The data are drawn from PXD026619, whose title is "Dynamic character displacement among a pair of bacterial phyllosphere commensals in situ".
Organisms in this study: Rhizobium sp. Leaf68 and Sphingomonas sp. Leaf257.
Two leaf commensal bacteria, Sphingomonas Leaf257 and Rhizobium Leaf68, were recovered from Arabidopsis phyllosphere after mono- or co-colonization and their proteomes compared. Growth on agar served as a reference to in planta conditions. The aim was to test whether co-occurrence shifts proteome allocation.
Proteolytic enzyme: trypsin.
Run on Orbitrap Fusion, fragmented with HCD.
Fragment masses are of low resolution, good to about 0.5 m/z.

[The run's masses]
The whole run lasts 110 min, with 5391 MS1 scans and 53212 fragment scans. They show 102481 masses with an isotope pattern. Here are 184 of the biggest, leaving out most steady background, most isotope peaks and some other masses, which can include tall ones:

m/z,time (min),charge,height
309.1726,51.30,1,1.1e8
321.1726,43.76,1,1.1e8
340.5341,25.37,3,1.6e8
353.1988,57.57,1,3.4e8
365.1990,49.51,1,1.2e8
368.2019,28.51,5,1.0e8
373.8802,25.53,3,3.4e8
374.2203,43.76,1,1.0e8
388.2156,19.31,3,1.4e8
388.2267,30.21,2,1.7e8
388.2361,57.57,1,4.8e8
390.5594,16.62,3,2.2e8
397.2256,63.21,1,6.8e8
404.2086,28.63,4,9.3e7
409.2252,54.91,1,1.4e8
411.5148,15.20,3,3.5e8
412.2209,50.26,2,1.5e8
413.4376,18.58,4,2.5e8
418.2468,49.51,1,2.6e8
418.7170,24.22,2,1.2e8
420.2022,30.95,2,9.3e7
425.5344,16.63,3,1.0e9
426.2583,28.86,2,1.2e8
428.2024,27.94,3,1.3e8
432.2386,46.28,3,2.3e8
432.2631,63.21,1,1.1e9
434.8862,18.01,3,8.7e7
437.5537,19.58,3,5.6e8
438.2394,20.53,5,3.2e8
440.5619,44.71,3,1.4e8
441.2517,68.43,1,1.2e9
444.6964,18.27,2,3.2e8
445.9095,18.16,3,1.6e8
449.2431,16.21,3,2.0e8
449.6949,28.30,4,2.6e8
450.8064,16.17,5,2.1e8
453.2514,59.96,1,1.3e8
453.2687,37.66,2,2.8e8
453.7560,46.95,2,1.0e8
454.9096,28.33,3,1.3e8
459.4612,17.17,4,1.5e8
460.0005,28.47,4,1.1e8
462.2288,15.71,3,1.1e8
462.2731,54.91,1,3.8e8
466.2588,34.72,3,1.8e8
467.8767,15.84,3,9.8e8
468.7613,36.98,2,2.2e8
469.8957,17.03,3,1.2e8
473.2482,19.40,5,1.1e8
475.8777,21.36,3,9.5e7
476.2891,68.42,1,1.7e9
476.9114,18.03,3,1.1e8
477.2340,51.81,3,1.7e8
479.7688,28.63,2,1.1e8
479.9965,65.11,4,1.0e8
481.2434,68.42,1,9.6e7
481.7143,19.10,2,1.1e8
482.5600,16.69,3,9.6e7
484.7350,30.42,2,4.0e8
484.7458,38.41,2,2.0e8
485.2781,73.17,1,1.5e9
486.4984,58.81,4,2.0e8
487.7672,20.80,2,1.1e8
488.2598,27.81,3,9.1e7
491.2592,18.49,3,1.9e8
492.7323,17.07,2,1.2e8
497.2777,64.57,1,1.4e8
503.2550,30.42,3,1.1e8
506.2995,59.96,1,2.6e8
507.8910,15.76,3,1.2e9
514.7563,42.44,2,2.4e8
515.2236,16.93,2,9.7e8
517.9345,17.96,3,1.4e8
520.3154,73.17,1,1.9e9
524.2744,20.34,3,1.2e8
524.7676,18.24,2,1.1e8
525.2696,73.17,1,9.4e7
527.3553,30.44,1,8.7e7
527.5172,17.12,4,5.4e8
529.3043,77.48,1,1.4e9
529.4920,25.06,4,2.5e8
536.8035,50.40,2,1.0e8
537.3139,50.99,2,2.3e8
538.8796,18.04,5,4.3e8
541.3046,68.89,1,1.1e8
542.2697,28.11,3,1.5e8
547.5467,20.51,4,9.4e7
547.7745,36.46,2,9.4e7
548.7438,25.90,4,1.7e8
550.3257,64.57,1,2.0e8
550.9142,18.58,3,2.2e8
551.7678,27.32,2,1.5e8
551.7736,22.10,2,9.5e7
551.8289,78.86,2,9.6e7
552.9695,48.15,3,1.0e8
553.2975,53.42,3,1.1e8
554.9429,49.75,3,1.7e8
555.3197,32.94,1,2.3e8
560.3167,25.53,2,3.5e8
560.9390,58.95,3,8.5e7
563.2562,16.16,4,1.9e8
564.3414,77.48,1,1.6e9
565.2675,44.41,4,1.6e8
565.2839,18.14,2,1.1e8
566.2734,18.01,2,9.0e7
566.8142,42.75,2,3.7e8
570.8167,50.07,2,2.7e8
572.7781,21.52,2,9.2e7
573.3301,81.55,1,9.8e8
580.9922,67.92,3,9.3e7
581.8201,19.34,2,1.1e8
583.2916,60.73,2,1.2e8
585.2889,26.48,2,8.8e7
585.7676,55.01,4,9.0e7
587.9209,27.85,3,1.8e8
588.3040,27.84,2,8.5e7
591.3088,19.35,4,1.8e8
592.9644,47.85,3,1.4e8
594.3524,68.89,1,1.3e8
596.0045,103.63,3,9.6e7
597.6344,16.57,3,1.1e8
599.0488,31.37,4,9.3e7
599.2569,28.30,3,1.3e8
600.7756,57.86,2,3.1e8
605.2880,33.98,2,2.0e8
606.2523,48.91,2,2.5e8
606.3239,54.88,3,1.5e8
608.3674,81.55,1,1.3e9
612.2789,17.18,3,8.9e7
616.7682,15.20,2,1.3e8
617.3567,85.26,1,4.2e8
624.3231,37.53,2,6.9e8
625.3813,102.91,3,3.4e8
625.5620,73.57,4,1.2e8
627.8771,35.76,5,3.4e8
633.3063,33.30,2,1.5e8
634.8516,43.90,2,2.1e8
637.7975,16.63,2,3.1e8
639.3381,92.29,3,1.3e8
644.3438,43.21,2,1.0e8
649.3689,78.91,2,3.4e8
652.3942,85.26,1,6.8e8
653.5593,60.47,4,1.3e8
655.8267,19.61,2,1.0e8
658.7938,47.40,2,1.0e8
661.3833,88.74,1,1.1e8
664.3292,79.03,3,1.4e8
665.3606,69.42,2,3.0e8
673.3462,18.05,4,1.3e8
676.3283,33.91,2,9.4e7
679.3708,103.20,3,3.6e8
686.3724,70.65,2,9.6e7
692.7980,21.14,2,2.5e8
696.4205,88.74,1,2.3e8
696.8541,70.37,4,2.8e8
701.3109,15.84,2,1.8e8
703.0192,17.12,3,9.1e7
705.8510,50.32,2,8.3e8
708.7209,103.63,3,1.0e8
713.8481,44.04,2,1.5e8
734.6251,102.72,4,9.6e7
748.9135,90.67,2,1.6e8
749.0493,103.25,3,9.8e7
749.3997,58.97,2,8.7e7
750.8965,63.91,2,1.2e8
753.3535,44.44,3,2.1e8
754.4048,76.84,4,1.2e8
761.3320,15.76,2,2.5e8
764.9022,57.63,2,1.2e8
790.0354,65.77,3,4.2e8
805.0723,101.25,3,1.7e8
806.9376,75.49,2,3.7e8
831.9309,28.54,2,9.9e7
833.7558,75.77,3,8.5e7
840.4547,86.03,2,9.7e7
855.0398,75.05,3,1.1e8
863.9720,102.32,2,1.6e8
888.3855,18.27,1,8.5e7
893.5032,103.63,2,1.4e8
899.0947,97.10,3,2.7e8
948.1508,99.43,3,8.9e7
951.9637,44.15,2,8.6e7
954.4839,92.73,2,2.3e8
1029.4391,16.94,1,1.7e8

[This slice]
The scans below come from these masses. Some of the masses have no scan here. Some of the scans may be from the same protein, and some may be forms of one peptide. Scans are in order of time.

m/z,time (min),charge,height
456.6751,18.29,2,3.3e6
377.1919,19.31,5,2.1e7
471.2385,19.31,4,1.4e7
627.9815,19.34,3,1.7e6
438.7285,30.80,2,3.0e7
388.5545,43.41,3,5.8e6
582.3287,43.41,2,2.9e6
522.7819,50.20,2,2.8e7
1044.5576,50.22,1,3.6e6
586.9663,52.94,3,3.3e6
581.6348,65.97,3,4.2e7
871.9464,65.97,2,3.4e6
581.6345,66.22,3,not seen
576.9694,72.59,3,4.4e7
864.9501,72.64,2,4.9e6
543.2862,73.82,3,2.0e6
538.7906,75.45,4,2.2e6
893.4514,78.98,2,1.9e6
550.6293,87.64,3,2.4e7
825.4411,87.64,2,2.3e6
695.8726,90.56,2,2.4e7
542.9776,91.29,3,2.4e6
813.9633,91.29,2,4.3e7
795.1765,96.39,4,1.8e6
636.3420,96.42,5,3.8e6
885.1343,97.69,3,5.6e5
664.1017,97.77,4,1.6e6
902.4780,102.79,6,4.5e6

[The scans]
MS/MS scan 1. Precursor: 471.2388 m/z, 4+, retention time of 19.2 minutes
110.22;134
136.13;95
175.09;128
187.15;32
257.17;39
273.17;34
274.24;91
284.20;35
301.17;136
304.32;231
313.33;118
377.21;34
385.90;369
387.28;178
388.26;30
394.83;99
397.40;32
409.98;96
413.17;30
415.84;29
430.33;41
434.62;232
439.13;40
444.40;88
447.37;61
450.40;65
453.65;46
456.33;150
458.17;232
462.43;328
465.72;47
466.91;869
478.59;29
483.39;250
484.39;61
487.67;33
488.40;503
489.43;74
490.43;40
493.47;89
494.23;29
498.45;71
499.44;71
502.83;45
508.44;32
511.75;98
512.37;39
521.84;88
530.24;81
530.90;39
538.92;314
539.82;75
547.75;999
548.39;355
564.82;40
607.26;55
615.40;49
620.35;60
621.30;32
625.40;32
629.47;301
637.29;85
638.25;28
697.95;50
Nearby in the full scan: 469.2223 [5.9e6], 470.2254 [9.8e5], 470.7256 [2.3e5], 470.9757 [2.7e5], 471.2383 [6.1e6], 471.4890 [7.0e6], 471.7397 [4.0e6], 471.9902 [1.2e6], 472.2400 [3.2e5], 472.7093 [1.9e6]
Putative peptide: EVRHDREGDYHTLVR 99%
From: D-3-phosphoglycerate dehydrogenase (serA, A0ABU5LMQ7, Sphingomonas sanguinis)
Labelled peaks: 175.09 (y1 +R) | 274.24 (y2 +V) | 387.28 (y3 +L) | 488.40 (y4 +T) | 625.40 (y5 +H) | 313.33 (y5(2+)) | 394.83 (y6(2+) +Y) | 637.29 (b5) | 547.75 (b9(2+)) | 629.47 (b10(2+) +Y) | 697.95 (b11(2+) +H) | 538.92 (b9-H2O(2+)) | 466.91 (prec-H2O(4+)) | 110.22 (immonium H) | 136.13 (immonium Y) | 388.26 (y3 13C) | 489.43 (y4 13C) | 638.25 (b5 13C)

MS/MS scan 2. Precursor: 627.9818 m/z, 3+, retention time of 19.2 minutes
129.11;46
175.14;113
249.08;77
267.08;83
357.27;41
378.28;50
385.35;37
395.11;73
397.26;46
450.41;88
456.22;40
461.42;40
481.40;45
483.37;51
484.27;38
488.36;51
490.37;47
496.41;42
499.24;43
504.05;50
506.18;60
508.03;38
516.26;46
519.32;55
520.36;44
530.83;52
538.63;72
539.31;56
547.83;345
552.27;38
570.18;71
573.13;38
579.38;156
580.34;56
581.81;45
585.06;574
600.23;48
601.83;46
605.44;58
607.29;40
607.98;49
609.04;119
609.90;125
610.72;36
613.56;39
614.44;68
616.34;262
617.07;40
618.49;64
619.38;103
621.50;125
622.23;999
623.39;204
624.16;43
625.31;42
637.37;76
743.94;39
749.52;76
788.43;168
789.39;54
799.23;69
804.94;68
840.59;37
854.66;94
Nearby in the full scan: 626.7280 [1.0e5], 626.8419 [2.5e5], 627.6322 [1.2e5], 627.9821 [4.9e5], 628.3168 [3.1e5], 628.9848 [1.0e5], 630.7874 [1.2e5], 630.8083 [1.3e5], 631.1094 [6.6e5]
The same neutral mass as scan 1, at another charge and at about the same time. The peaks in common include scan 1's b5, b9(2+), y1 and y4.
Putative peptide: EVRHDREGDYHTLVR 99%
From: D-3-phosphoglycerate dehydrogenase (serA, A0ABU5LMQ7, Sphingomonas sanguinis)
Labelled peaks: 175.14 (y1 +R) | 488.36 (y4 +TLV) | 788.43 (y6 +YH) | 749.52 (y12(2+)) | 585.06 (y14(3+) +VR) | 385.35 (b3 +EVR) | 637.37 (b5 +HD) | 547.83 (b9(2+)) | 854.66 (b14(2+)) | 619.38 (b5-H2O) | 357.27 (a3) | 622.23 (prec-H2O(3+)) | 789.39 (y6 13C)

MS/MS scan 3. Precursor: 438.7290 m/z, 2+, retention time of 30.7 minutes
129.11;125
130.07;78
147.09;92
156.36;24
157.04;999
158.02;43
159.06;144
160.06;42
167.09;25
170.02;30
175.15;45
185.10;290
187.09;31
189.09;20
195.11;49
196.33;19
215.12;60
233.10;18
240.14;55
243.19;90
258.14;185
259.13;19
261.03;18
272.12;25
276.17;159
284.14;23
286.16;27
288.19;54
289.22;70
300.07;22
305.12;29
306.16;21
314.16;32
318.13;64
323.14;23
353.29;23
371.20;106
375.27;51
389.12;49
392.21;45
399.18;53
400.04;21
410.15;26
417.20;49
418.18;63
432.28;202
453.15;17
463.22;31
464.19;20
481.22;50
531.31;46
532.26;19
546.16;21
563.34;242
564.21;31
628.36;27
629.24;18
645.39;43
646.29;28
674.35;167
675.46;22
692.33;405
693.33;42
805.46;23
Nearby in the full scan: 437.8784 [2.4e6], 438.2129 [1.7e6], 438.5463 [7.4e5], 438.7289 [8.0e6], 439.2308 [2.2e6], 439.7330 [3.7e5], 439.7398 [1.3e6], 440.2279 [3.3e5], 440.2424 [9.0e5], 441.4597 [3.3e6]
Putative peptide: ALEMGVEK 50% / AIEMGVEK 50%
The I/L forms fit the peaks equally well.
From: D-3-phosphoglycerate dehydrogenase (serA, A0ABU5LMQ7, Sphingomonas sanguinis)
Labelled peaks (first sequence): 147.09 (y1 +K) | 276.17 (y2 +E) | 375.27 (y3 +V) | 432.28 (y4 +G) | 563.34 (y5 +M) | 692.33 (y6 +E) | 805.46 (y7 +L) | 185.10 (b2 +AL) | 314.16 (b3 +E) | 129.11 (y1-H2O) | 258.14 (y2-H2O) | 674.35 (y6-H2O) | 167.09 (b2-H2O) | 157.04 (a2) | 286.16 (a3) | 417.20 (a4) | 564.21 (y5 13C) | 675.46 (y6-H2O 13C) | 693.33 (y6 13C)

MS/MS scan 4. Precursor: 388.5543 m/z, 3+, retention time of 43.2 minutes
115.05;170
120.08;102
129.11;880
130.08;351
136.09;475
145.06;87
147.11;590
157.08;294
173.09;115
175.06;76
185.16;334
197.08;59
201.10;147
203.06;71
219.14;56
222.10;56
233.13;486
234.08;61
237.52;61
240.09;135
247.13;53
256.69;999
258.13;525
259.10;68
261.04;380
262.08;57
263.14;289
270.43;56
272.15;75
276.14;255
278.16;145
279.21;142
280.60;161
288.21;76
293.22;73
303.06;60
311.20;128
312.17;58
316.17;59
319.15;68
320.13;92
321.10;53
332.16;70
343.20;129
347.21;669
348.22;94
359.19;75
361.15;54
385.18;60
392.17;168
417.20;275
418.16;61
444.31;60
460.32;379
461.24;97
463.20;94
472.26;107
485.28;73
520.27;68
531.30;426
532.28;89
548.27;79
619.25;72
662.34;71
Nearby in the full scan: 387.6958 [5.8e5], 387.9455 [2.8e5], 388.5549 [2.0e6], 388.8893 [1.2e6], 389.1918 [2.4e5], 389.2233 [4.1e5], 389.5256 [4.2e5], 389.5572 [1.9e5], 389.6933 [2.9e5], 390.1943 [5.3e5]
Putative peptide: LKPYMALAEK 95%
From: D-3-phosphoglycerate dehydrogenase (serA, A0ABU5LMQ7, Sphingomonas sanguinis)
Labelled peaks: 147.11 (y1 +K) | 276.14 (y2 +E) | 347.21 (y3 +A) | 460.32 (y4 +L) | 531.30 (y5 +A) | 662.34 (y6 +M) | 129.11 (y1-H2O) | 485.28 (b4-NH3) | 311.20 (a3) | 136.09 (immonium Y) | 461.24 (y4 13C) | 532.28 (y5 13C)

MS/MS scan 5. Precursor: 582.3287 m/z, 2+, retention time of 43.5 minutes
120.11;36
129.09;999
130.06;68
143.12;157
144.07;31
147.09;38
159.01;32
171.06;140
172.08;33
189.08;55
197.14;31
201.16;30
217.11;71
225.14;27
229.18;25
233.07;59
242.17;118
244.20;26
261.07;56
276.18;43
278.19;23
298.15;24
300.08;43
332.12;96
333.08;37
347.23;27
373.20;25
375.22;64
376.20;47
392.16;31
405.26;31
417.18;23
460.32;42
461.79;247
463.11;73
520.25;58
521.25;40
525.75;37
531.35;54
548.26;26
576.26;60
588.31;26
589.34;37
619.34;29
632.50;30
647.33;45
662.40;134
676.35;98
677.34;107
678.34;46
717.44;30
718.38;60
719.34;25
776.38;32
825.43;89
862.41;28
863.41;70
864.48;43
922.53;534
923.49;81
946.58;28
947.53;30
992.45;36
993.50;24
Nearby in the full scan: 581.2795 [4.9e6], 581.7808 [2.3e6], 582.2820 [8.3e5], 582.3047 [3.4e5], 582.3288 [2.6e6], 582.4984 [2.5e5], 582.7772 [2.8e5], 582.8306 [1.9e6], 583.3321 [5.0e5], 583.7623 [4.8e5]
The same neutral mass as scan 4, at another charge and at about the same time. The peaks in common include scan 4's y1, y2, y3, y4, y5 and y6.
Putative peptide: LKPYMALAEK 99%
From: D-3-phosphoglycerate dehydrogenase (serA, A0ABU5LMQ7, Sphingomonas sanguinis)
Labelled peaks: 147.09 (y1 +K) | 276.18 (y2 +E) | 347.23 (y3 +A) | 460.32 (y4 +L) | 531.35 (y5 +A) | 662.40 (y6 +M) | 332.12 (y6(2+)) | 825.43 (y7 +Y) | 922.53 (y8 +P) | 461.79 (y8(2+)) | 242.17 (b2 +LK) | 129.09 (y1-H2O) | 225.14 (b2-NH3) | 676.35 (a6) | 923.49 (y8 13C)

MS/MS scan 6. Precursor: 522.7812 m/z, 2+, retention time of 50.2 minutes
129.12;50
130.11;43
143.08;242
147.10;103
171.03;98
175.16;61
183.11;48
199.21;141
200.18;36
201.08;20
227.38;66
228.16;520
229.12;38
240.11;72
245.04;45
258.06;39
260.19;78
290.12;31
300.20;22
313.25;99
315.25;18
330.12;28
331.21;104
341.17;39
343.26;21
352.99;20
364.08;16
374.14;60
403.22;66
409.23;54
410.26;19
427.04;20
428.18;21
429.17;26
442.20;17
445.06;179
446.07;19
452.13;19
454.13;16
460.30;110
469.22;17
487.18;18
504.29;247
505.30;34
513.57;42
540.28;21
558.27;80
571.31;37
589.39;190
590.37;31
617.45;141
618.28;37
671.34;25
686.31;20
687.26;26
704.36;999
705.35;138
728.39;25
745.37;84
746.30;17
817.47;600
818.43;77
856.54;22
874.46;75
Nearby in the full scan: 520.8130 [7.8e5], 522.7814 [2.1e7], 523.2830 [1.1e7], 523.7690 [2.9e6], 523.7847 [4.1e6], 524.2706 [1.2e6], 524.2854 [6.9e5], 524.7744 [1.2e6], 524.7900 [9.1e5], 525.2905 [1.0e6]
Putative peptide: GGLIDEEALK 99%
From: D-3-phosphoglycerate dehydrogenase (serA, A0ABU5LMQ7, Sphingomonas sanguinis)
Labelled peaks: 147.10 (y1 +K) | 260.19 (y2 +L) | 331.21 (y3 +A) | 460.30 (y4 +E) | 589.39 (y5 +E) | 704.36 (y6 +D) | 817.47 (y7 +I) | 409.23 (y7(2+)) | 228.16 (b3 +GGL) | 341.17 (b4 +I) | 129.12 (y1-H2O) | 571.31 (y5-H2O) | 687.26 (y6-NH3) | 313.25 (a4 or y3-H2O) | 590.37 (y5 13C) | 705.35 (y6 13C) | 818.43 (y7 13C)

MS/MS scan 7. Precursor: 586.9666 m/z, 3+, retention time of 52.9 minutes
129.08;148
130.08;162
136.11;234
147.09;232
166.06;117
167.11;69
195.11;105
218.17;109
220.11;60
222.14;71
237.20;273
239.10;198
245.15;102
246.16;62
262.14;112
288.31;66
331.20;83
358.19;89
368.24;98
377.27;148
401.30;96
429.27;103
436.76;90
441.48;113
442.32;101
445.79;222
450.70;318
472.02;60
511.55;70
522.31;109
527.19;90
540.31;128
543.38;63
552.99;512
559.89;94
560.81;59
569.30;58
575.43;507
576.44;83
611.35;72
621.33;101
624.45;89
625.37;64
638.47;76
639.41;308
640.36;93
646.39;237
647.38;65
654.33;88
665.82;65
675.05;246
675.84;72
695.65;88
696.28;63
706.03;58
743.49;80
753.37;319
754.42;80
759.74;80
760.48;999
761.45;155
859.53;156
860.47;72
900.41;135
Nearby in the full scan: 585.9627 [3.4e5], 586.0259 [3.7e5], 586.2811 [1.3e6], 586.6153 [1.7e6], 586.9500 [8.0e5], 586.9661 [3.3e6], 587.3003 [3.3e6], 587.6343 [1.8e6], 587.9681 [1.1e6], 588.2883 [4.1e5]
Putative peptide: VHSDTVNM(+15.99)VNAPFLAK 99%
From: D-3-phosphoglycerate dehydrogenase (serA, A0ABU5LMQ7, Sphingomonas sanguinis)
Labelled peaks: 147.09 (y1 +K) | 218.17 (y2 +A) | 331.20 (y3 +L) | 575.43 (y5 +PF) | 288.31 (y5(2+)) | 646.39 (y6 +A) | 760.48 (y7 +N) | 859.53 (y8 +V) | 237.20 (b2 +VH) | 540.31 (b5 +SDT) | 639.41 (b6 +V) | 753.37 (b7 +N) | 377.27 (b7(2+)) | 900.41 (b8 +M(+15.99)) | 450.70 (b8(2+)) | 130.08 (y1-NH3) | 522.31 (b5-H2O) | 621.33 (b6-H2O) | 706.03 (b13-H2O(2+)) | 611.35 (a6) | 576.44 (y5 13C) | 640.36 (b6 13C) | 647.38 (y6 13C) | 754.42 (b7 13C) | 761.45 (y7 13C) | 860.47 (y8 13C)

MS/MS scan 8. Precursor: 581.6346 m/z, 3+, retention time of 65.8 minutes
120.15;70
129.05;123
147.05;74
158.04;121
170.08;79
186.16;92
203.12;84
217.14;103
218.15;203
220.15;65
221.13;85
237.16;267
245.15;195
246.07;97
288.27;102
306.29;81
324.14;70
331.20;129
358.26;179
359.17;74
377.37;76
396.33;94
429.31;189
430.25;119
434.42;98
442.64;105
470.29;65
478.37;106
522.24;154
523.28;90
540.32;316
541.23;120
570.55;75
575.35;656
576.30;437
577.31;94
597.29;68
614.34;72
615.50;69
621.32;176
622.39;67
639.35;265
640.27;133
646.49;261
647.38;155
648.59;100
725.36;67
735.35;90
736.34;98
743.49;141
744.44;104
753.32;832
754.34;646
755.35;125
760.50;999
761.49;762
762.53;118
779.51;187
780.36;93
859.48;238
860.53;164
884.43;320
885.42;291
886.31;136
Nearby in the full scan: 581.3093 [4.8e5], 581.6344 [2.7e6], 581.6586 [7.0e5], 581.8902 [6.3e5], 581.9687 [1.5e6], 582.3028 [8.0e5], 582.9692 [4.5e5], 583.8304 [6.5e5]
Relative to scan 7, this peptide measures about 16.00 Da lighter. Shared peaks include scan 7's y1, y2, y3, y5, y5(2+), y6, y7 and y8. Moved by the same mass, divided by the ion's charge: that scan's b8 to 884.43, b8(2+) to 442.64.
Putative peptide: VHSDTVNMVNAPFLAK 99%
From: D-3-phosphoglycerate dehydrogenase (serA, A0ABU5LMQ7, Sphingomonas sanguinis)
Labelled peaks: 147.05 (y1 +K) | 218.15 (y2 +A) | 331.20 (y3 +L) | 478.37 (y4 +F) | 575.35 (y5 +P) | 288.27 (y5(2+)) | 646.49 (y6 +A) | 760.50 (y7 +N) | 859.48 (y8 +V) | 237.16 (b2 +VH) | 324.14 (b3 +S) | 540.32 (b5 +DT) | 639.35 (b6 +V) | 753.32 (b7 +N) | 377.37 (b7(2+)) | 884.43 (b8 +M) | 442.64 (b8(2+)) | 522.24 (b5-H2O) | 621.32 (b6-H2O) | 735.35 (b7-H2O) | 736.34 (b7-NH3) | 725.36 (a7) | 120.15 (immonium F) | 541.23 (b5 13C) | 622.39 (b6-H2O 13C) | 640.27 (b6 13C) | 860.53 (y8 13C)

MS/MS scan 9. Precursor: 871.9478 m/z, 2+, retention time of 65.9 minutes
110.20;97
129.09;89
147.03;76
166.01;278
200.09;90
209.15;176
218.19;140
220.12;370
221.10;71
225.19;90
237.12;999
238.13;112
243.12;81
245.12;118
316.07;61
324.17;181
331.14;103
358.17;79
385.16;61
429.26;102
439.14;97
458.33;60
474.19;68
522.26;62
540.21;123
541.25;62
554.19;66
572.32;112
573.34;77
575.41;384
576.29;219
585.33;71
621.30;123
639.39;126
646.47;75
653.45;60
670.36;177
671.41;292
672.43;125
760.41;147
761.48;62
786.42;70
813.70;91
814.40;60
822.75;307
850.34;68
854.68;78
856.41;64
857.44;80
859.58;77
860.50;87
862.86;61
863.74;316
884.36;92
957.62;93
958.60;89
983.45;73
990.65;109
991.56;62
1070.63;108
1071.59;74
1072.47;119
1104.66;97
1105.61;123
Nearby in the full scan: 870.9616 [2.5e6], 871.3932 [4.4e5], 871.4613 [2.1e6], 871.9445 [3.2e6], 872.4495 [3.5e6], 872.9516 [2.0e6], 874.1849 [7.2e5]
Same neutral mass as scan 8, in a different charge state and at about the same time. Shared peaks include scan 8's b8, y1, y2, y3, y5, y6, y7 and y8.
Putative peptide: VHSDTVNMVNAPFLAK 99%
From: D-3-phosphoglycerate dehydrogenase (serA, A0ABU5LMQ7, Sphingomonas sanguinis)
Labelled peaks: 147.03 (y1 +K) | 218.19 (y2 +A) | 331.14 (y3 +L) | 575.41 (y5 +PF) | 646.47 (y6 +A) | 760.41 (y7 +N) | 859.58 (y8 +V) | 990.65 (y9 +M) | 1104.66 (y10 +N) | 822.75 (y15(2+)) | 237.12 (b2 +VH) | 324.17 (b3 +S) | 439.14 (b4 +D) | 540.21 (b5 +T) | 639.39 (b6 +V) | 884.36 (b8 +NM) | 983.45 (b9 +V) | 129.09 (y1-H2O) | 200.09 (y2-H2O) | 522.26 (b5-H2O) | 621.30 (b6-H2O) | 209.15 (a2) | 856.41 (a8) | 862.86 (prec-H2O(2+)) | 110.20 (immonium H) | 761.48 (y7 13C) | 991.56 (y9 13C)

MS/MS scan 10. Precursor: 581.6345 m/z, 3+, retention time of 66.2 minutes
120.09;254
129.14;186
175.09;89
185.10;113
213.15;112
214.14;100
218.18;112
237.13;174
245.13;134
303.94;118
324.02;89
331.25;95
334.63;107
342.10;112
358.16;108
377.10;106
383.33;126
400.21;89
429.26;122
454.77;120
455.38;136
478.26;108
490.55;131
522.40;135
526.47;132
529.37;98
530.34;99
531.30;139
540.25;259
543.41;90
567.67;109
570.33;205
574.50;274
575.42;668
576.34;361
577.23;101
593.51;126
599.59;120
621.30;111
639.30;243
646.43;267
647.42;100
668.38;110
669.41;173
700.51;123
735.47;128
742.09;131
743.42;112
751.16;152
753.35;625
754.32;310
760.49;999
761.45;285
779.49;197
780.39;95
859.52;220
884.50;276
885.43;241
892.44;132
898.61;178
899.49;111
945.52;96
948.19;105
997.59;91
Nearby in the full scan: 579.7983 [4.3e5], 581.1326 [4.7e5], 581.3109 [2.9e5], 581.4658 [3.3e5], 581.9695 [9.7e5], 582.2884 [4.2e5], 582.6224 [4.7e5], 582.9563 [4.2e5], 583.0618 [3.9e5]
The same precursor as scan 8 and at about the same time. Shared peaks include scan 8's b8, y2, y3, y4, y5, y6, y7 and y8.
Putative peptide: VHSDTVNMVNAPFLAK 99%
From: D-3-phosphoglycerate dehydrogenase (serA, A0ABU5LMQ7, Sphingomonas sanguinis)
Labelled peaks: 218.18 (y2 +AK) | 331.25 (y3 +L) | 478.26 (y4 +F) | 575.42 (y5 +P) | 646.43 (y6 +A) | 760.49 (y7 +N) | 859.52 (y8 +V) | 237.13 (b2 +VH) | 540.25 (b5 +SDT) | 639.30 (b6 +V) | 753.35 (b7 +N) | 884.50 (b8 +M) | 129.14 (y1-H2O) | 743.42 (y7-NH3) | 621.30 (b6-H2O) | 120.09 (immonium F) | 647.42 (y6 13C) | 754.32 (b7 13C) | 761.45 (y7 13C)

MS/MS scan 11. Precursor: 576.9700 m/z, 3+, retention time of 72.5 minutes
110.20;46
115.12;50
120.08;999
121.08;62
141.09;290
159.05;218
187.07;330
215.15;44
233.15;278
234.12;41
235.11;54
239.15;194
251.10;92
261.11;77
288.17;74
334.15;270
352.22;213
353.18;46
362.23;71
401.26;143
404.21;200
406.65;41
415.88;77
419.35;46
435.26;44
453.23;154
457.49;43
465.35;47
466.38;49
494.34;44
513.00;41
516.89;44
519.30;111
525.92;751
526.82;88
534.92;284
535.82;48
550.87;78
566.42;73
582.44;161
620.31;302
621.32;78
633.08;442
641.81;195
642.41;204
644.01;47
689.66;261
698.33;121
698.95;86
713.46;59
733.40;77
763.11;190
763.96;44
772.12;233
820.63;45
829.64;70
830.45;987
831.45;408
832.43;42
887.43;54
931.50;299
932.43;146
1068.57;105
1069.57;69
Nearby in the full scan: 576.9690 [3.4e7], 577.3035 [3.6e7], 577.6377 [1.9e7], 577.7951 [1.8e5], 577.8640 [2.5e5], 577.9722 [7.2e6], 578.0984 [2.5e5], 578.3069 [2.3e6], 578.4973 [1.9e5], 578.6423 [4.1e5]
Putative peptide: ADFITLHTPLTDQTR 99%
From: D-3-phosphoglycerate dehydrogenase (serA, A0ABU5LMQ7, Sphingomonas sanguinis)
Labelled peaks: 404.21 (y3 +QTR) | 519.30 (y4 +D) | 620.31 (y5 +T) | 733.40 (y6 +L) | 830.45 (y7 +P) | 415.88 (y7(2+)) | 931.50 (y8 +T) | 466.38 (y8(2+)) | 1068.57 (y9 +H) | 534.92 (y9(2+)) | 641.81 (y11(2+) +TL) | 698.33 (y12(2+) +I) | 772.12 (y13(2+) +F) | 829.64 (y14(2+) +D) | 187.07 (b2 +AD) | 334.15 (b3 +F) | 525.92 (y9-H2O(2+)) | 582.44 (y10-H2O(2+)) | 633.08 (y11-H2O(2+)) | 763.11 (y13-H2O(2+)) | 159.05 (a2) | 110.20 (immonium H) | 120.08 (immonium F) | 621.32 (y5 13C) | 831.45 (y7 13C) | 932.43 (y8 13C) | 1069.57 (y9 13C)

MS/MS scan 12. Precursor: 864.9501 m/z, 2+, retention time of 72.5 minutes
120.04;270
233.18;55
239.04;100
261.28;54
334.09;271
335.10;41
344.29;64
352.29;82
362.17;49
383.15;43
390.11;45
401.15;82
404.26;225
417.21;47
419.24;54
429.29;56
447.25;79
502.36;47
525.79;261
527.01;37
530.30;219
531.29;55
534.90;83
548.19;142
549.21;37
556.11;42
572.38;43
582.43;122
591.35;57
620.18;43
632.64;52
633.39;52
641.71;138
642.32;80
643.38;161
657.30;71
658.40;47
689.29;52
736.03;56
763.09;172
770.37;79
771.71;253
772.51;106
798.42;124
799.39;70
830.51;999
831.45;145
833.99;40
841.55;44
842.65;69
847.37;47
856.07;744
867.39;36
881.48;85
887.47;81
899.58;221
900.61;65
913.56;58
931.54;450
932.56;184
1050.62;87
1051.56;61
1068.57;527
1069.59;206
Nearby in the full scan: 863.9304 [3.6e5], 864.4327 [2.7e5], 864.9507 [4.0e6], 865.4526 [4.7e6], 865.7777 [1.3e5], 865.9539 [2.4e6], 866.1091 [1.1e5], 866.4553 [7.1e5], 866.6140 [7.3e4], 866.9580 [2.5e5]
Same neutral mass as scan 11, at another charge and at about the same time. Shared peaks include that scan's b3, y3, y5, y7, y8, y9 and y9(2+).
Putative peptide: ADFITLHTPLTDQTR 99%
From: D-3-phosphoglycerate dehydrogenase (serA, A0ABU5LMQ7, Sphingomonas sanguinis)
Labelled peaks: 404.26 (y3 +QTR) | 620.18 (y5 +TD) | 830.51 (y7 +PL) | 931.54 (y8 +T) | 1068.57 (y9 +H) | 534.90 (y9(2+)) | 591.35 (y10(2+) +L) | 642.32 (y11(2+) +T) | 334.09 (b3 +ADF) | 447.25 (b4 +I) | 548.19 (b5 +T) | 798.42 (b7 +LH) | 899.58 (b8 +T) | 913.56 (y8-H2O) | 1050.62 (y9-H2O) | 525.79 (y9-H2O(2+)) | 582.43 (y10-H2O(2+)) | 763.09 (y13-H2O(2+)) | 429.29 (b4-H2O) | 530.30 (b5-H2O) | 643.38 (b6-H2O) | 881.48 (b8-H2O) | 419.24 (a4) | 633.39 (a6) | 856.07 (prec-H2O(2+)) | 120.04 (immonium F) | 549.21 (b5 13C) | 799.39 (b7 13C) | 831.45 (y7 13C) | 900.61 (b8 13C) | 932.56 (y8 13C) | 1069.59 (y9 13C)

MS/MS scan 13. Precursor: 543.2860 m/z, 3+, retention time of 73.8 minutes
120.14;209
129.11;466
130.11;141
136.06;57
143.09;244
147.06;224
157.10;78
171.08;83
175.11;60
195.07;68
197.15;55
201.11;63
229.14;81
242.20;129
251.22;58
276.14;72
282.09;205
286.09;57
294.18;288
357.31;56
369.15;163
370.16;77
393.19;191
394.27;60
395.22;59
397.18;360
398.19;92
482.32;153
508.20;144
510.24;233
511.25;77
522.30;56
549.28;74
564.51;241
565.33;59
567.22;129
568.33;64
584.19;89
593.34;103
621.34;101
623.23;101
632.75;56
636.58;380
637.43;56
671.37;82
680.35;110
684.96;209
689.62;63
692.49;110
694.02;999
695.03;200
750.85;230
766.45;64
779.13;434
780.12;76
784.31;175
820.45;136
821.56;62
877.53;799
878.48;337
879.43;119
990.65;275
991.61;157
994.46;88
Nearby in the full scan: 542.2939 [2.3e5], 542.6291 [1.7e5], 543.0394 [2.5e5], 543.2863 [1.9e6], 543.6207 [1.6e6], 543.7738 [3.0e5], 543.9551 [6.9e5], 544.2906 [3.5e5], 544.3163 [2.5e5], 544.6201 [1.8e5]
Putative peptide: AGLDSGHIGGAALDVFK 99%
From: D-3-phosphoglycerate dehydrogenase (serA, A0ABU5LMQ7, Sphingomonas sanguinis)
Labelled peaks: 147.06 (y1 +K) | 294.18 (y2 +F) | 393.19 (y3 +V) | 197.15 (y3(2+)) | 508.20 (y4 +D) | 621.34 (y5 +L) | 692.49 (y6 +A) | 820.45 (y8 +GA) | 877.53 (y9 +G) | 990.65 (y10 +I) | 564.51 (y11(2+) +H) | 636.58 (y13(2+) +SG) | 694.02 (y14(2+) +D) | 750.85 (y15(2+) +L) | 779.13 (y16(2+) +G) | 129.11 (b2 +AG) | 242.20 (b3 +L) | 357.31 (b4 +D) | 276.14 (y2-H2O) | 684.96 (y14-H2O(2+)) | 120.14 (immonium F) | 394.27 (y3 13C) | 821.56 (y8 13C) | 878.48 (y9 13C) | 991.61 (y10 13C)

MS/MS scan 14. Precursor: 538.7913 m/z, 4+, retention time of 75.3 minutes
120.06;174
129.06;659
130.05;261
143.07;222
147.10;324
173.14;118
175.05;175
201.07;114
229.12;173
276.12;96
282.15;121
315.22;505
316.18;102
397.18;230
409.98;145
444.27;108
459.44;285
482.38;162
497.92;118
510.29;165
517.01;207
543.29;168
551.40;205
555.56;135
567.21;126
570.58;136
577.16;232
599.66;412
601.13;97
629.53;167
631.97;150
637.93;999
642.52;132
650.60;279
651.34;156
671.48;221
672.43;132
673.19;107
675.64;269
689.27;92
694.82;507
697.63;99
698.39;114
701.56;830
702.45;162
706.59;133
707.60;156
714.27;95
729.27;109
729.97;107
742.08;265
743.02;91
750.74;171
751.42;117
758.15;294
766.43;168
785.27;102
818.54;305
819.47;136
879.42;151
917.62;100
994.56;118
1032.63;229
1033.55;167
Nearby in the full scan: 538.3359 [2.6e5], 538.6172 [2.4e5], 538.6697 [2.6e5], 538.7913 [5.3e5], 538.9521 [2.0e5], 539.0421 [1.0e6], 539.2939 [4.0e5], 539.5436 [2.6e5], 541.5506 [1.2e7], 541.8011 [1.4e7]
Compared with scan 13, the neutral mass is about 524.30 Da heavier. Recurring here: scan 13's b2 and y1. Moved by the same mass, divided by the ion's charge: that scan's y2 to 818.54 (y7 here), y3 to 917.62 (y8 here), y3(2+) to 459.44 (y8(2+) here), y4 to 1032.63 (y9 here).
Putative peptide: AGLDSGHIGGAALDVFKVEPAK 99%
From: D-3-phosphoglycerate dehydrogenase (serA, A0ABU5LMQ7, Sphingomonas sanguinis)
Labelled peaks: 147.10 (y1 +K) | 315.22 (y3 +PA) | 543.29 (y5 +VE) | 671.48 (y6 +K) | 818.54 (y7 +F) | 409.98 (y7(2+)) | 917.62 (y8 +V) | 459.44 (y8(2+)) | 1032.63 (y9 +D) | 517.01 (y9(2+)) | 701.56 (y14(2+)) | 758.15 (y15(2+) +I) | 599.66 (y18(3+) +SGH) | 637.93 (y19(3+) +D) | 694.82 (y21(3+) +GL) | 129.06 (b2 +AG) | 751.42 (b8) | 994.56 (b21-H2O(2+)) | 444.27 (y4 or b5) | 570.58 (y17(3+) or b18(3+)) | 120.06 (immonium F) | 819.47 (y7 13C) | 1033.55 (y9 13C)

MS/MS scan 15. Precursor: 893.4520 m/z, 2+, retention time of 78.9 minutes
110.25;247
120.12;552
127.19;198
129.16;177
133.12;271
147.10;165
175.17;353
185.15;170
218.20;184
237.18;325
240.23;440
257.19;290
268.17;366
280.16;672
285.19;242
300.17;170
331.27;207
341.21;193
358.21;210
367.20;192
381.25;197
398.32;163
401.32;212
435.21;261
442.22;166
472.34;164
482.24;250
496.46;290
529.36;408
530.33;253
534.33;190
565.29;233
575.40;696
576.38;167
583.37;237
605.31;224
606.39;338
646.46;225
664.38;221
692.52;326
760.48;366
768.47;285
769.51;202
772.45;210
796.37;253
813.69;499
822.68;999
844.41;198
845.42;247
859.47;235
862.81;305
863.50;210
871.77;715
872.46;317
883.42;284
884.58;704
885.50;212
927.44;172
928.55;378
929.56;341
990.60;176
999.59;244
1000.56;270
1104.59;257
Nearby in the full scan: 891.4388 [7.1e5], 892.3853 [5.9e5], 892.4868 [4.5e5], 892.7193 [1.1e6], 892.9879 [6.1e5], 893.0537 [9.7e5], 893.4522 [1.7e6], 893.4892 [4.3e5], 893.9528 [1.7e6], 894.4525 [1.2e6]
Compared with scan 8, the neutral mass is about 43.01 Da heavier. The peaks in common include scan 8's y1, y2, y3, y5, y6, y7 and y8. Moved by the same mass: scan 8's b2 to 280.16, b3 to 367.20, b5 to 583.37, b7 to 796.37, b8 to 927.44.
Putative peptide: (+43.01)-VHSDTVNMVNAPFLAK 85%
From: D-3-phosphoglycerate dehydrogenase (serA, A0ABU5LMQ7, Sphingomonas sanguinis)
Labelled peaks: 147.10 (y1 +K) | 218.20 (y2 +A) | 331.27 (y3 +L) | 575.40 (y5 +PF) | 646.46 (y6 +A) | 760.48 (y7 +N) | 859.47 (y8 +V) | 990.60 (y9 +M) | 1104.59 (y10 +N) | 822.68 (y15(2+)) | 280.16 (b2 +(+43.01)-VH) | 367.20 (b3 +S) | 482.24 (b4 +D) | 583.37 (b5 +T) | 796.37 (b7 +VN) | 927.44 (b8 +M) | 606.39 (b11(2+) +VNA) | 129.16 (y1-H2O) | 565.29 (b5-H2O) | 664.38 (b6-H2O) | 768.47 (a7) | 884.58 (prec-H2O(2+)) | 110.25 (immonium H) | 120.12 (immonium F) | 576.38 (y5 13C)

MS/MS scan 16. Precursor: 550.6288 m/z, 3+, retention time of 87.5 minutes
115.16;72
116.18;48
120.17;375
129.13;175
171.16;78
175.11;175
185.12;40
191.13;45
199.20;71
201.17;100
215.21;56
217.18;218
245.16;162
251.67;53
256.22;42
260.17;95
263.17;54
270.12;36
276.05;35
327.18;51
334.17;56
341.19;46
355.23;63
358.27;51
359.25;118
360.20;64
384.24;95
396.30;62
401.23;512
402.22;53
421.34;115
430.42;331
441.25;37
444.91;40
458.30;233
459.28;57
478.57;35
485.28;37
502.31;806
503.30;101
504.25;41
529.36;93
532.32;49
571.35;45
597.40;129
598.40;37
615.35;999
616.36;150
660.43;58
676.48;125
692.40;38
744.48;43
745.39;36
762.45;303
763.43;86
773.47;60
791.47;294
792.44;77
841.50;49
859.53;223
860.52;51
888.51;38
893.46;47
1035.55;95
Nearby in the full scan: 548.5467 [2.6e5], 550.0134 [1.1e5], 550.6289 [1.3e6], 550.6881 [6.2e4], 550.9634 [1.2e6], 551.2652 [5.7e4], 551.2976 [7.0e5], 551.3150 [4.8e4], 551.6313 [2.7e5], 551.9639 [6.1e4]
Putative peptide: MKVVAFDPFLTPER 99%
From: D-3-phosphoglycerate dehydrogenase (serA, A0ABU5LMQ7, Sphingomonas sanguinis)
Labelled peaks: 175.11 (y1 +R) | 401.23 (y3 +PE) | 201.17 (y3(2+)) | 502.31 (y4 +T) | 251.67 (y4(2+)) | 615.35 (y5 +L) | 762.45 (y6 +F) | 859.53 (y7 +P) | 430.42 (y7(2+)) | 260.17 (b2 +MK) | 359.25 (b3 +V) | 458.30 (b4 +V) | 529.36 (b5 +A) | 676.48 (b6 +F) | 791.47 (b7 +D) | 396.30 (b7(2+)) | 888.51 (b8 +P) | 444.91 (b8(2+)) | 1035.55 (b9 +F) | 384.24 (y3-NH3) | 485.28 (y4-NH3) | 744.48 (y6-H2O) | 841.50 (y7-H2O) | 421.34 (y7-H2O(2+)) | 341.19 (b3-H2O) | 441.25 (b4-NH3) | 773.47 (b7-H2O) | 120.17 (immonium F) | 402.22 (y3 13C) | 459.28 (b4 13C) | 503.30 (y4 13C) | 616.36 (y5 13C) | 763.43 (y6 13C) | 792.44 (b7 13C) | 860.52 (y7 13C)

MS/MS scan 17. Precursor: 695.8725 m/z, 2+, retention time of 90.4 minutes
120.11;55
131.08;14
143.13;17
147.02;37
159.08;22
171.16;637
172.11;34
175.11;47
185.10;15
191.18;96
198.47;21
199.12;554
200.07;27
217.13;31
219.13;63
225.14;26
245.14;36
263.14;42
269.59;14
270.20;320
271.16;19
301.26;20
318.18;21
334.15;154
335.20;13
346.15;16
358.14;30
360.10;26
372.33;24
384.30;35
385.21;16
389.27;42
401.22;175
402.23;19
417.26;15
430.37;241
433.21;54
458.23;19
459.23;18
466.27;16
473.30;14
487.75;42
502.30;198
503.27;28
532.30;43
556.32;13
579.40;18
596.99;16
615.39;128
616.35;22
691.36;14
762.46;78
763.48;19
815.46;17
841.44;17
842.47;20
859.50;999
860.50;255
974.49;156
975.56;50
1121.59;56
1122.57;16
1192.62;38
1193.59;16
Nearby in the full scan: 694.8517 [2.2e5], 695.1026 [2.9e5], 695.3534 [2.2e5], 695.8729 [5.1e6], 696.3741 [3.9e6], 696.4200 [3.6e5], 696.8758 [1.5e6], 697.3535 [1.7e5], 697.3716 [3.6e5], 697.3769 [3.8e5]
Relative to scan 16, this peptide measures about 259.13 Da lighter. The peaks in common include that scan's y1, y3, y4, y5, y6, y7 and y7(2+). Shifted by that mass: scan 16's b4 to 199.12 (b2 here), b5 to 270.20 (b3 here), b7 to 532.30 (b5 here).
Putative peptide: VVAFDPFLTPER 99%
From: D-3-phosphoglycerate dehydrogenase (serA, A0ABU5LMQ7, Sphingomonas sanguinis)
Labelled peaks: 175.11 (y1 +R) | 401.22 (y3 +PE) | 502.30 (y4 +T) | 615.39 (y5 +L) | 762.46 (y6 +F) | 859.50 (y7 +P) | 430.37 (y7(2+)) | 974.49 (y8 +D) | 487.75 (y8(2+)) | 1121.59 (y9 +F) | 1192.62 (y10 +A) | 199.12 (b2 +VV) | 270.20 (b3 +A) | 532.30 (b5 +FD) | 384.30 (y3-NH3) | 842.47 (y7-NH3) | 171.16 (a2) | 389.27 (a4) | 120.11 (immonium F) | 402.23 (y3 13C) | 503.27 (y4 13C) | 616.35 (y5 13C) | 763.48 (y6 13C) | 860.50 (y7 13C) | 975.56 (y8 13C) | 1122.57 (y9 13C) | 1193.59 (y10 13C)

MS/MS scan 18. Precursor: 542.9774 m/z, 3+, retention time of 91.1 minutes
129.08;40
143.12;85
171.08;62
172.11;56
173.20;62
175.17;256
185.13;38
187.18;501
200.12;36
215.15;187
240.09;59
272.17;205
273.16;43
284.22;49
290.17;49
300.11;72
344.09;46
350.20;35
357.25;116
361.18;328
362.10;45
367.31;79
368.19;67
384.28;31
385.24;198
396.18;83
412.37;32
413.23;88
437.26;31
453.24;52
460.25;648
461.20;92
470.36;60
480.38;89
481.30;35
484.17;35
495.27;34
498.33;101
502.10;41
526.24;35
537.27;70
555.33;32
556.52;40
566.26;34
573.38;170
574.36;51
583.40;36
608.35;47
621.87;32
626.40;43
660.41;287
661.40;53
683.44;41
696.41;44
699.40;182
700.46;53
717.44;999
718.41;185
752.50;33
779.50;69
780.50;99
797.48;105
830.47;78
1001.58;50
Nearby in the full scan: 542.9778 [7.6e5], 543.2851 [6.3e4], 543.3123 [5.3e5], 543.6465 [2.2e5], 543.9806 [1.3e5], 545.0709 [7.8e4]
Putative peptide: TLGLIGAGNIGSIVADR 99%
From: D-3-phosphoglycerate dehydrogenase (serA, A0ABU5LMQ7, Sphingomonas sanguinis)
Labelled peaks: 175.17 (y1 +R) | 290.17 (y2 +D) | 361.18 (y3 +A) | 460.25 (y4 +V) | 573.38 (y5 +I) | 660.41 (y6 +S) | 717.44 (y7 +G) | 830.47 (y8 +I) | 1001.58 (y10 +GN) | 621.87 (y13(2+) +IGA) | 215.15 (b2 +TL) | 272.17 (b3 +G) | 385.24 (b4 +L) | 498.33 (b5 +I) | 626.40 (b7 +GA) | 683.44 (b8 +G) | 797.48 (b9 +N) | 699.40 (y7-H2O) | 367.31 (b4-H2O) | 480.38 (b5-H2O) | 608.35 (b7-H2O) | 779.50 (b9-H2O) | 187.18 (a2) | 357.25 (a4) | 470.36 (a5) | 362.10 (y3 13C) | 461.20 (y4 13C) | 481.30 (b5-H2O 13C) | 574.36 (y5 13C) | 661.40 (y6 13C) | 718.41 (y7 13C)

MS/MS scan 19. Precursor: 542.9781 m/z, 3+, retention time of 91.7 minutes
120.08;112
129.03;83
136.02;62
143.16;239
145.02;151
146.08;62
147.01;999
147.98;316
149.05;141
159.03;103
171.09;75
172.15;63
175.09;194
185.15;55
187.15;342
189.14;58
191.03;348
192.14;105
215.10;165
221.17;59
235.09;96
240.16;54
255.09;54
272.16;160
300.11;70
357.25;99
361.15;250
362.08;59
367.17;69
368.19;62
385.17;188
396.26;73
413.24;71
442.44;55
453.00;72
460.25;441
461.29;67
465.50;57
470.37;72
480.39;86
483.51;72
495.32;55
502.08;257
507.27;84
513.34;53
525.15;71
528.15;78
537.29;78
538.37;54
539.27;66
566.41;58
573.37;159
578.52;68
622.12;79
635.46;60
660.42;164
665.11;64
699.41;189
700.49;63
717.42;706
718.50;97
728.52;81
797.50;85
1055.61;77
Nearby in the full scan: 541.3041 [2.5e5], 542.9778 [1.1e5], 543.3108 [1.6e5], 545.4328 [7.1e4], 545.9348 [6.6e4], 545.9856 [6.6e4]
Same precursor as scan 18. Recurring here: that scan's b4, b9, y1, y3, y4, y5, y6 and y7.
Putative peptide: TLGLIGAGNIGSIVADR 99%
From: D-3-phosphoglycerate dehydrogenase (serA, A0ABU5LMQ7, Sphingomonas sanguinis)
Labelled peaks: 175.09 (y1 +R) | 361.15 (y3 +AD) | 460.25 (y4 +V) | 573.37 (y5 +I) | 660.42 (y6 +S) | 717.42 (y7 +G) | 215.10 (b2 +TL) | 272.16 (b3 +G) | 385.17 (b4 +L) | 797.50 (b9) | 699.41 (y7-H2O) | 367.17 (b4-H2O) | 480.39 (b5-H2O) | 187.15 (a2) | 357.25 (a4) | 470.37 (a5) | 362.08 (y3 13C) | 461.29 (y4 13C) | 700.49 (y7-H2O 13C) | 718.50 (y7 13C)

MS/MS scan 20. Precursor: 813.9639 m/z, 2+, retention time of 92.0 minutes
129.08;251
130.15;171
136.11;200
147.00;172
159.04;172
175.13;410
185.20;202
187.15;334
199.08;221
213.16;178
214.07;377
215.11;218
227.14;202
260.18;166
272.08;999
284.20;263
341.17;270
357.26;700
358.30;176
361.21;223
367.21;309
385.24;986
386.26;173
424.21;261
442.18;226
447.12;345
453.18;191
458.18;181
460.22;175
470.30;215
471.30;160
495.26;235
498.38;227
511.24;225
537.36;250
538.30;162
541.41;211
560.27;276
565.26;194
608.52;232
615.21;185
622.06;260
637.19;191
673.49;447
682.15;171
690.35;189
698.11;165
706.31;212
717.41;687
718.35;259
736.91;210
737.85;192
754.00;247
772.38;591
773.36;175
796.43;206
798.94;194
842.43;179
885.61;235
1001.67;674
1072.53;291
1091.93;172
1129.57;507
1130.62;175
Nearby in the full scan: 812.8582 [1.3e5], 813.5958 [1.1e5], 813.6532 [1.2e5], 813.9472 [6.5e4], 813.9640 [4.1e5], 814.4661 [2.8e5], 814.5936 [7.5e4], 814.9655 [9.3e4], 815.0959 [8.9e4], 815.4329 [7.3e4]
The same neutral mass as scan 19, at another charge and at about the same time. Shared peaks include that scan's b2, b3, b4, y1, y3, y4 and y7.
Putative peptide: TLGLIGAGNIGSIVADR 99%
From: D-3-phosphoglycerate dehydrogenase (serA, A0ABU5LMQ7, Sphingomonas sanguinis)
Labelled peaks: 175.13 (y1 +R) | 361.21 (y3 +AD) | 460.22 (y4 +V) | 717.41 (y7 +GSI) | 1001.67 (y10 +GNI) | 1072.53 (y11 +A) | 1129.57 (y12 +G) | 565.26 (y12(2+)) | 622.06 (y13(2+) +I) | 215.11 (b2 +TL) | 272.08 (b3 +G) | 385.24 (b4 +L) | 498.38 (b5 +I) | 367.21 (b4-H2O) | 537.36 (b6-H2O) | 187.15 (a2) | 357.26 (a4) | 470.30 (a5) | 386.26 (b4 13C) | 718.35 (y7 13C) | 1130.62 (y12 13C)

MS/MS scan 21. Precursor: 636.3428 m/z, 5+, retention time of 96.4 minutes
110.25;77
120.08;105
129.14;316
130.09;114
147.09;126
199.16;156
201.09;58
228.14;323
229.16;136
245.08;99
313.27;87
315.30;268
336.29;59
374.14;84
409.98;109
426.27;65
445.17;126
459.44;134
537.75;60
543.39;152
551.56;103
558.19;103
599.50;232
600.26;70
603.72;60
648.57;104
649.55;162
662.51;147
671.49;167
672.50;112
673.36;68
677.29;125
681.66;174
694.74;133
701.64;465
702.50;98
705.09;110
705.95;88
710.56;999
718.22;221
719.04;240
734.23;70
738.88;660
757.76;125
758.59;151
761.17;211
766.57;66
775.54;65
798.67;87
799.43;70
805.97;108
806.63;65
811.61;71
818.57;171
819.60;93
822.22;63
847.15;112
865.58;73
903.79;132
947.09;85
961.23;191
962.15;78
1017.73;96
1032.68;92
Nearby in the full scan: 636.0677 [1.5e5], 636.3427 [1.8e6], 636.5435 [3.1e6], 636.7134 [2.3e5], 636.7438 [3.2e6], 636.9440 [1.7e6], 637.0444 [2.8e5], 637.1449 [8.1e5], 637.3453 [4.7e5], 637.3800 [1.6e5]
Against scan 14, this peptide measures about 1025.54 Da heavier. The peaks in common include that scan's y5, y6, y7, y7(2+), y8(2+), y9, y14(2+) and y21(3+).
Putative peptide: GGLIDEEALKAGLDSGHIGGAALDVFKVEPAK 99%
From: D-3-phosphoglycerate dehydrogenase (serA, A0ABU5LMQ7, Sphingomonas sanguinis)
Labelled peaks: 147.09 (y1 +K) | 315.30 (y3 +PA) | 543.39 (y5 +VE) | 671.49 (y6 +K) | 336.29 (y6(2+)) | 818.57 (y7 +F) | 409.98 (y7(2+)) | 459.44 (y8(2+) +V) | 1032.68 (y9 +D) | 701.64 (y14(2+)) | 551.56 (y16(3+) +HI) | 694.74 (y21(3+)) | 798.67 (y24(3+) +LKA) | 822.22 (y25(3+) +A) | 228.14 (b3 +GGL) | 129.14 (y1-H2O) | 426.27 (y4-H2O) | 313.27 (a4) | 110.25 (immonium H) | 120.08 (immonium F) | 819.60 (y7 13C)

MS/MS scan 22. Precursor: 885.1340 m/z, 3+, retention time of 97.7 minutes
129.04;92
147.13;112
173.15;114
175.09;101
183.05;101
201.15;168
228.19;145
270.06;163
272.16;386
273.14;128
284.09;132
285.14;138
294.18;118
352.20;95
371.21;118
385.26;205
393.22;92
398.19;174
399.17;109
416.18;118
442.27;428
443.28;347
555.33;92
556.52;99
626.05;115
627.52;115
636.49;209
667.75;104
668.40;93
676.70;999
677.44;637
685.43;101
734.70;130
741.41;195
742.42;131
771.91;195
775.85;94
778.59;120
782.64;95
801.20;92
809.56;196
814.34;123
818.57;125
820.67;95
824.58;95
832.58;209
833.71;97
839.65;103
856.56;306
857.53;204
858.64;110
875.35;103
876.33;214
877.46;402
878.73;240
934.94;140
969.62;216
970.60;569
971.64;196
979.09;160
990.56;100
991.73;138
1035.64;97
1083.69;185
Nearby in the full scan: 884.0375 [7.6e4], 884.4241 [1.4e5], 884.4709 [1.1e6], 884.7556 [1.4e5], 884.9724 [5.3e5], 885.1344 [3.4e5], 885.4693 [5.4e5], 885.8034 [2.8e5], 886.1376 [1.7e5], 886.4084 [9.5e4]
Relative to scan 21, the neutral mass is about 524.30 Da lighter. The peaks in common include scan 21's b3 and y1. Shifted by that mass: scan 21's y7 to 294.18 (y2 here).
Putative peptide: GGLIDEEALKAGLDSGHIGGAALDVFK 99%
From: D-3-phosphoglycerate dehydrogenase (serA, A0ABU5LMQ7, Sphingomonas sanguinis)
Labelled peaks: 147.13 (y1 +K) | 294.18 (y2 +F) | 393.22 (y3 +V) | 877.46 (y9) | 990.56 (y10 +I) | 636.49 (y13(2+) +SGH) | 814.34 (y17(2+)) | 878.73 (y18(2+) +K) | 934.94 (y19(2+) +L) | 970.60 (y20(2+) +A) | 771.91 (y23(3+) +DEE) | 228.19 (b3 +GGL) | 832.58 (b17(2+)) | 129.04 (y1-H2O)

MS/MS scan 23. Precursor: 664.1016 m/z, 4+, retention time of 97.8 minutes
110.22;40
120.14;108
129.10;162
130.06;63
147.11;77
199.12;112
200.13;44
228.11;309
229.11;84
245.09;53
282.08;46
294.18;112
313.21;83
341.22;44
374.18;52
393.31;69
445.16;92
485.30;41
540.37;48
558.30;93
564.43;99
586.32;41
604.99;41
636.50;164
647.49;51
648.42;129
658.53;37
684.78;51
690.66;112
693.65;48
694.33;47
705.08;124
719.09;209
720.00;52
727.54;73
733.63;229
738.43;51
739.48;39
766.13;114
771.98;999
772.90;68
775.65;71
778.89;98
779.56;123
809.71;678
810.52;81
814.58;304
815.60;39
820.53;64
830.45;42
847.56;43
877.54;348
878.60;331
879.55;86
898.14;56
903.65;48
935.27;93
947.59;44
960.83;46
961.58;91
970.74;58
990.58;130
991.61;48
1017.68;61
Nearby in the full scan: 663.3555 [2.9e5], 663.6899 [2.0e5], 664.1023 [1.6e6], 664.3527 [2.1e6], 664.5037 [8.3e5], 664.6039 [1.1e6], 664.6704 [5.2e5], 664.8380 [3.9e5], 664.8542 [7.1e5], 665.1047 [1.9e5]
The same neutral mass as scan 22, in a different charge state and at about the same time. Recurring here: that scan's y3, y9, y10, y13(2+), y17(2+), y19(2+), y20(2+) and y23(3+).
Putative peptide: GGLIDEEALKAGLDSGHIGGAALDVFK 99%
From: D-3-phosphoglycerate dehydrogenase (serA, A0ABU5LMQ7, Sphingomonas sanguinis)
Labelled peaks: 147.11 (y1 +K) | 294.18 (y2 +F) | 393.31 (y3 +V) | 820.53 (y8) | 877.54 (y9 +G) | 990.58 (y10 +I) | 564.43 (y11(2+) +H) | 636.50 (y13(2+) +SG) | 778.89 (y16(2+) +GLD) | 814.58 (y17(2+) +A) | 935.27 (y19(2+) +LK) | 970.74 (y20(2+) +A) | 690.66 (y21(3+) +E) | 733.63 (y22(3+) +E) | 771.98 (y23(3+) +D) | 809.71 (y24(3+) +I) | 228.11 (b3 +GGL) | 341.22 (b4 +I) | 129.10 (y1-H2O) | 961.58 (y20-H2O(2+)) | 313.21 (a4) | 110.22 (immonium H) | 120.14 (immonium F) | 991.61 (y10 13C)

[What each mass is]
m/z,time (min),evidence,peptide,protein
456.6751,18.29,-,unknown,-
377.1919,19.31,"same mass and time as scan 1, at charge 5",EVRHDREGDYHTLVR,serA
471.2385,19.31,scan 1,EVRHDREGDYHTLVR,serA
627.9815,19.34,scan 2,EVRHDREGDYHTLVR,serA
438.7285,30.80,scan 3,ALEMGVEK (I or L uncertain),serA
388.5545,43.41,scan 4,LKPYMALAEK,serA
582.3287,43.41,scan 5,LKPYMALAEK,serA
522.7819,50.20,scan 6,GGLIDEEALK,serA
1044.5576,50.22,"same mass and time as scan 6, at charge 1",GGLIDEEALK,serA
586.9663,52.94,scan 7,VHSDTVNM(+15.99)VNAPFLAK,serA
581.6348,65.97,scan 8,VHSDTVNMVNAPFLAK,serA
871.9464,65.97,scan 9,VHSDTVNMVNAPFLAK,serA
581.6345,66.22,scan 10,VHSDTVNMVNAPFLAK,serA
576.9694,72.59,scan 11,ADFITLHTPLTDQTR,serA
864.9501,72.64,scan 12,ADFITLHTPLTDQTR,serA
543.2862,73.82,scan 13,AGLDSGHIGGAALDVFK,serA
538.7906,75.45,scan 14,AGLDSGHIGGAALDVFKVEPAK,serA
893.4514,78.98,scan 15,(+43.01)-VHSDTVNMVNAPFLAK,serA
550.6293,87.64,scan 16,MKVVAFDPFLTPER,serA
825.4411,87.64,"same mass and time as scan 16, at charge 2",MKVVAFDPFLTPER,serA
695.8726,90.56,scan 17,VVAFDPFLTPER,serA
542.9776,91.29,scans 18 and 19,TLGLIGAGNIGSIVADR,serA
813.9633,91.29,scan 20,TLGLIGAGNIGSIVADR,serA
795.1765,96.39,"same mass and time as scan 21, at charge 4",GGLIDEEALKAGLDSGHIGGAALDVFKVEPAK,serA
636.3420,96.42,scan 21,GGLIDEEALKAGLDSGHIGGAALDVFKVEPAK,serA
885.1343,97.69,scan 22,GGLIDEEALKAGLDSGHIGGAALDVFK,serA
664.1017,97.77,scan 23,GGLIDEEALKAGLDSGHIGGAALDVFK,serA
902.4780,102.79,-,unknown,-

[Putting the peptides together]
- Scans 1, 2, 3, 4, 5, 6, 7, 8, 9, 10, 11, 12, 13, 14, 15, 16, 17, 18, 19, 20, 21, 22 and 23: 13 peptides of D-3-phosphoglycerate dehydrogenase (serA, A0ABU5LMQ7, Sphingomonas sanguinis). These scans cover residues 142-158, 164-185, 195-209, 232-263, 324-333, 376-391 and 399-413 of its 525 residues.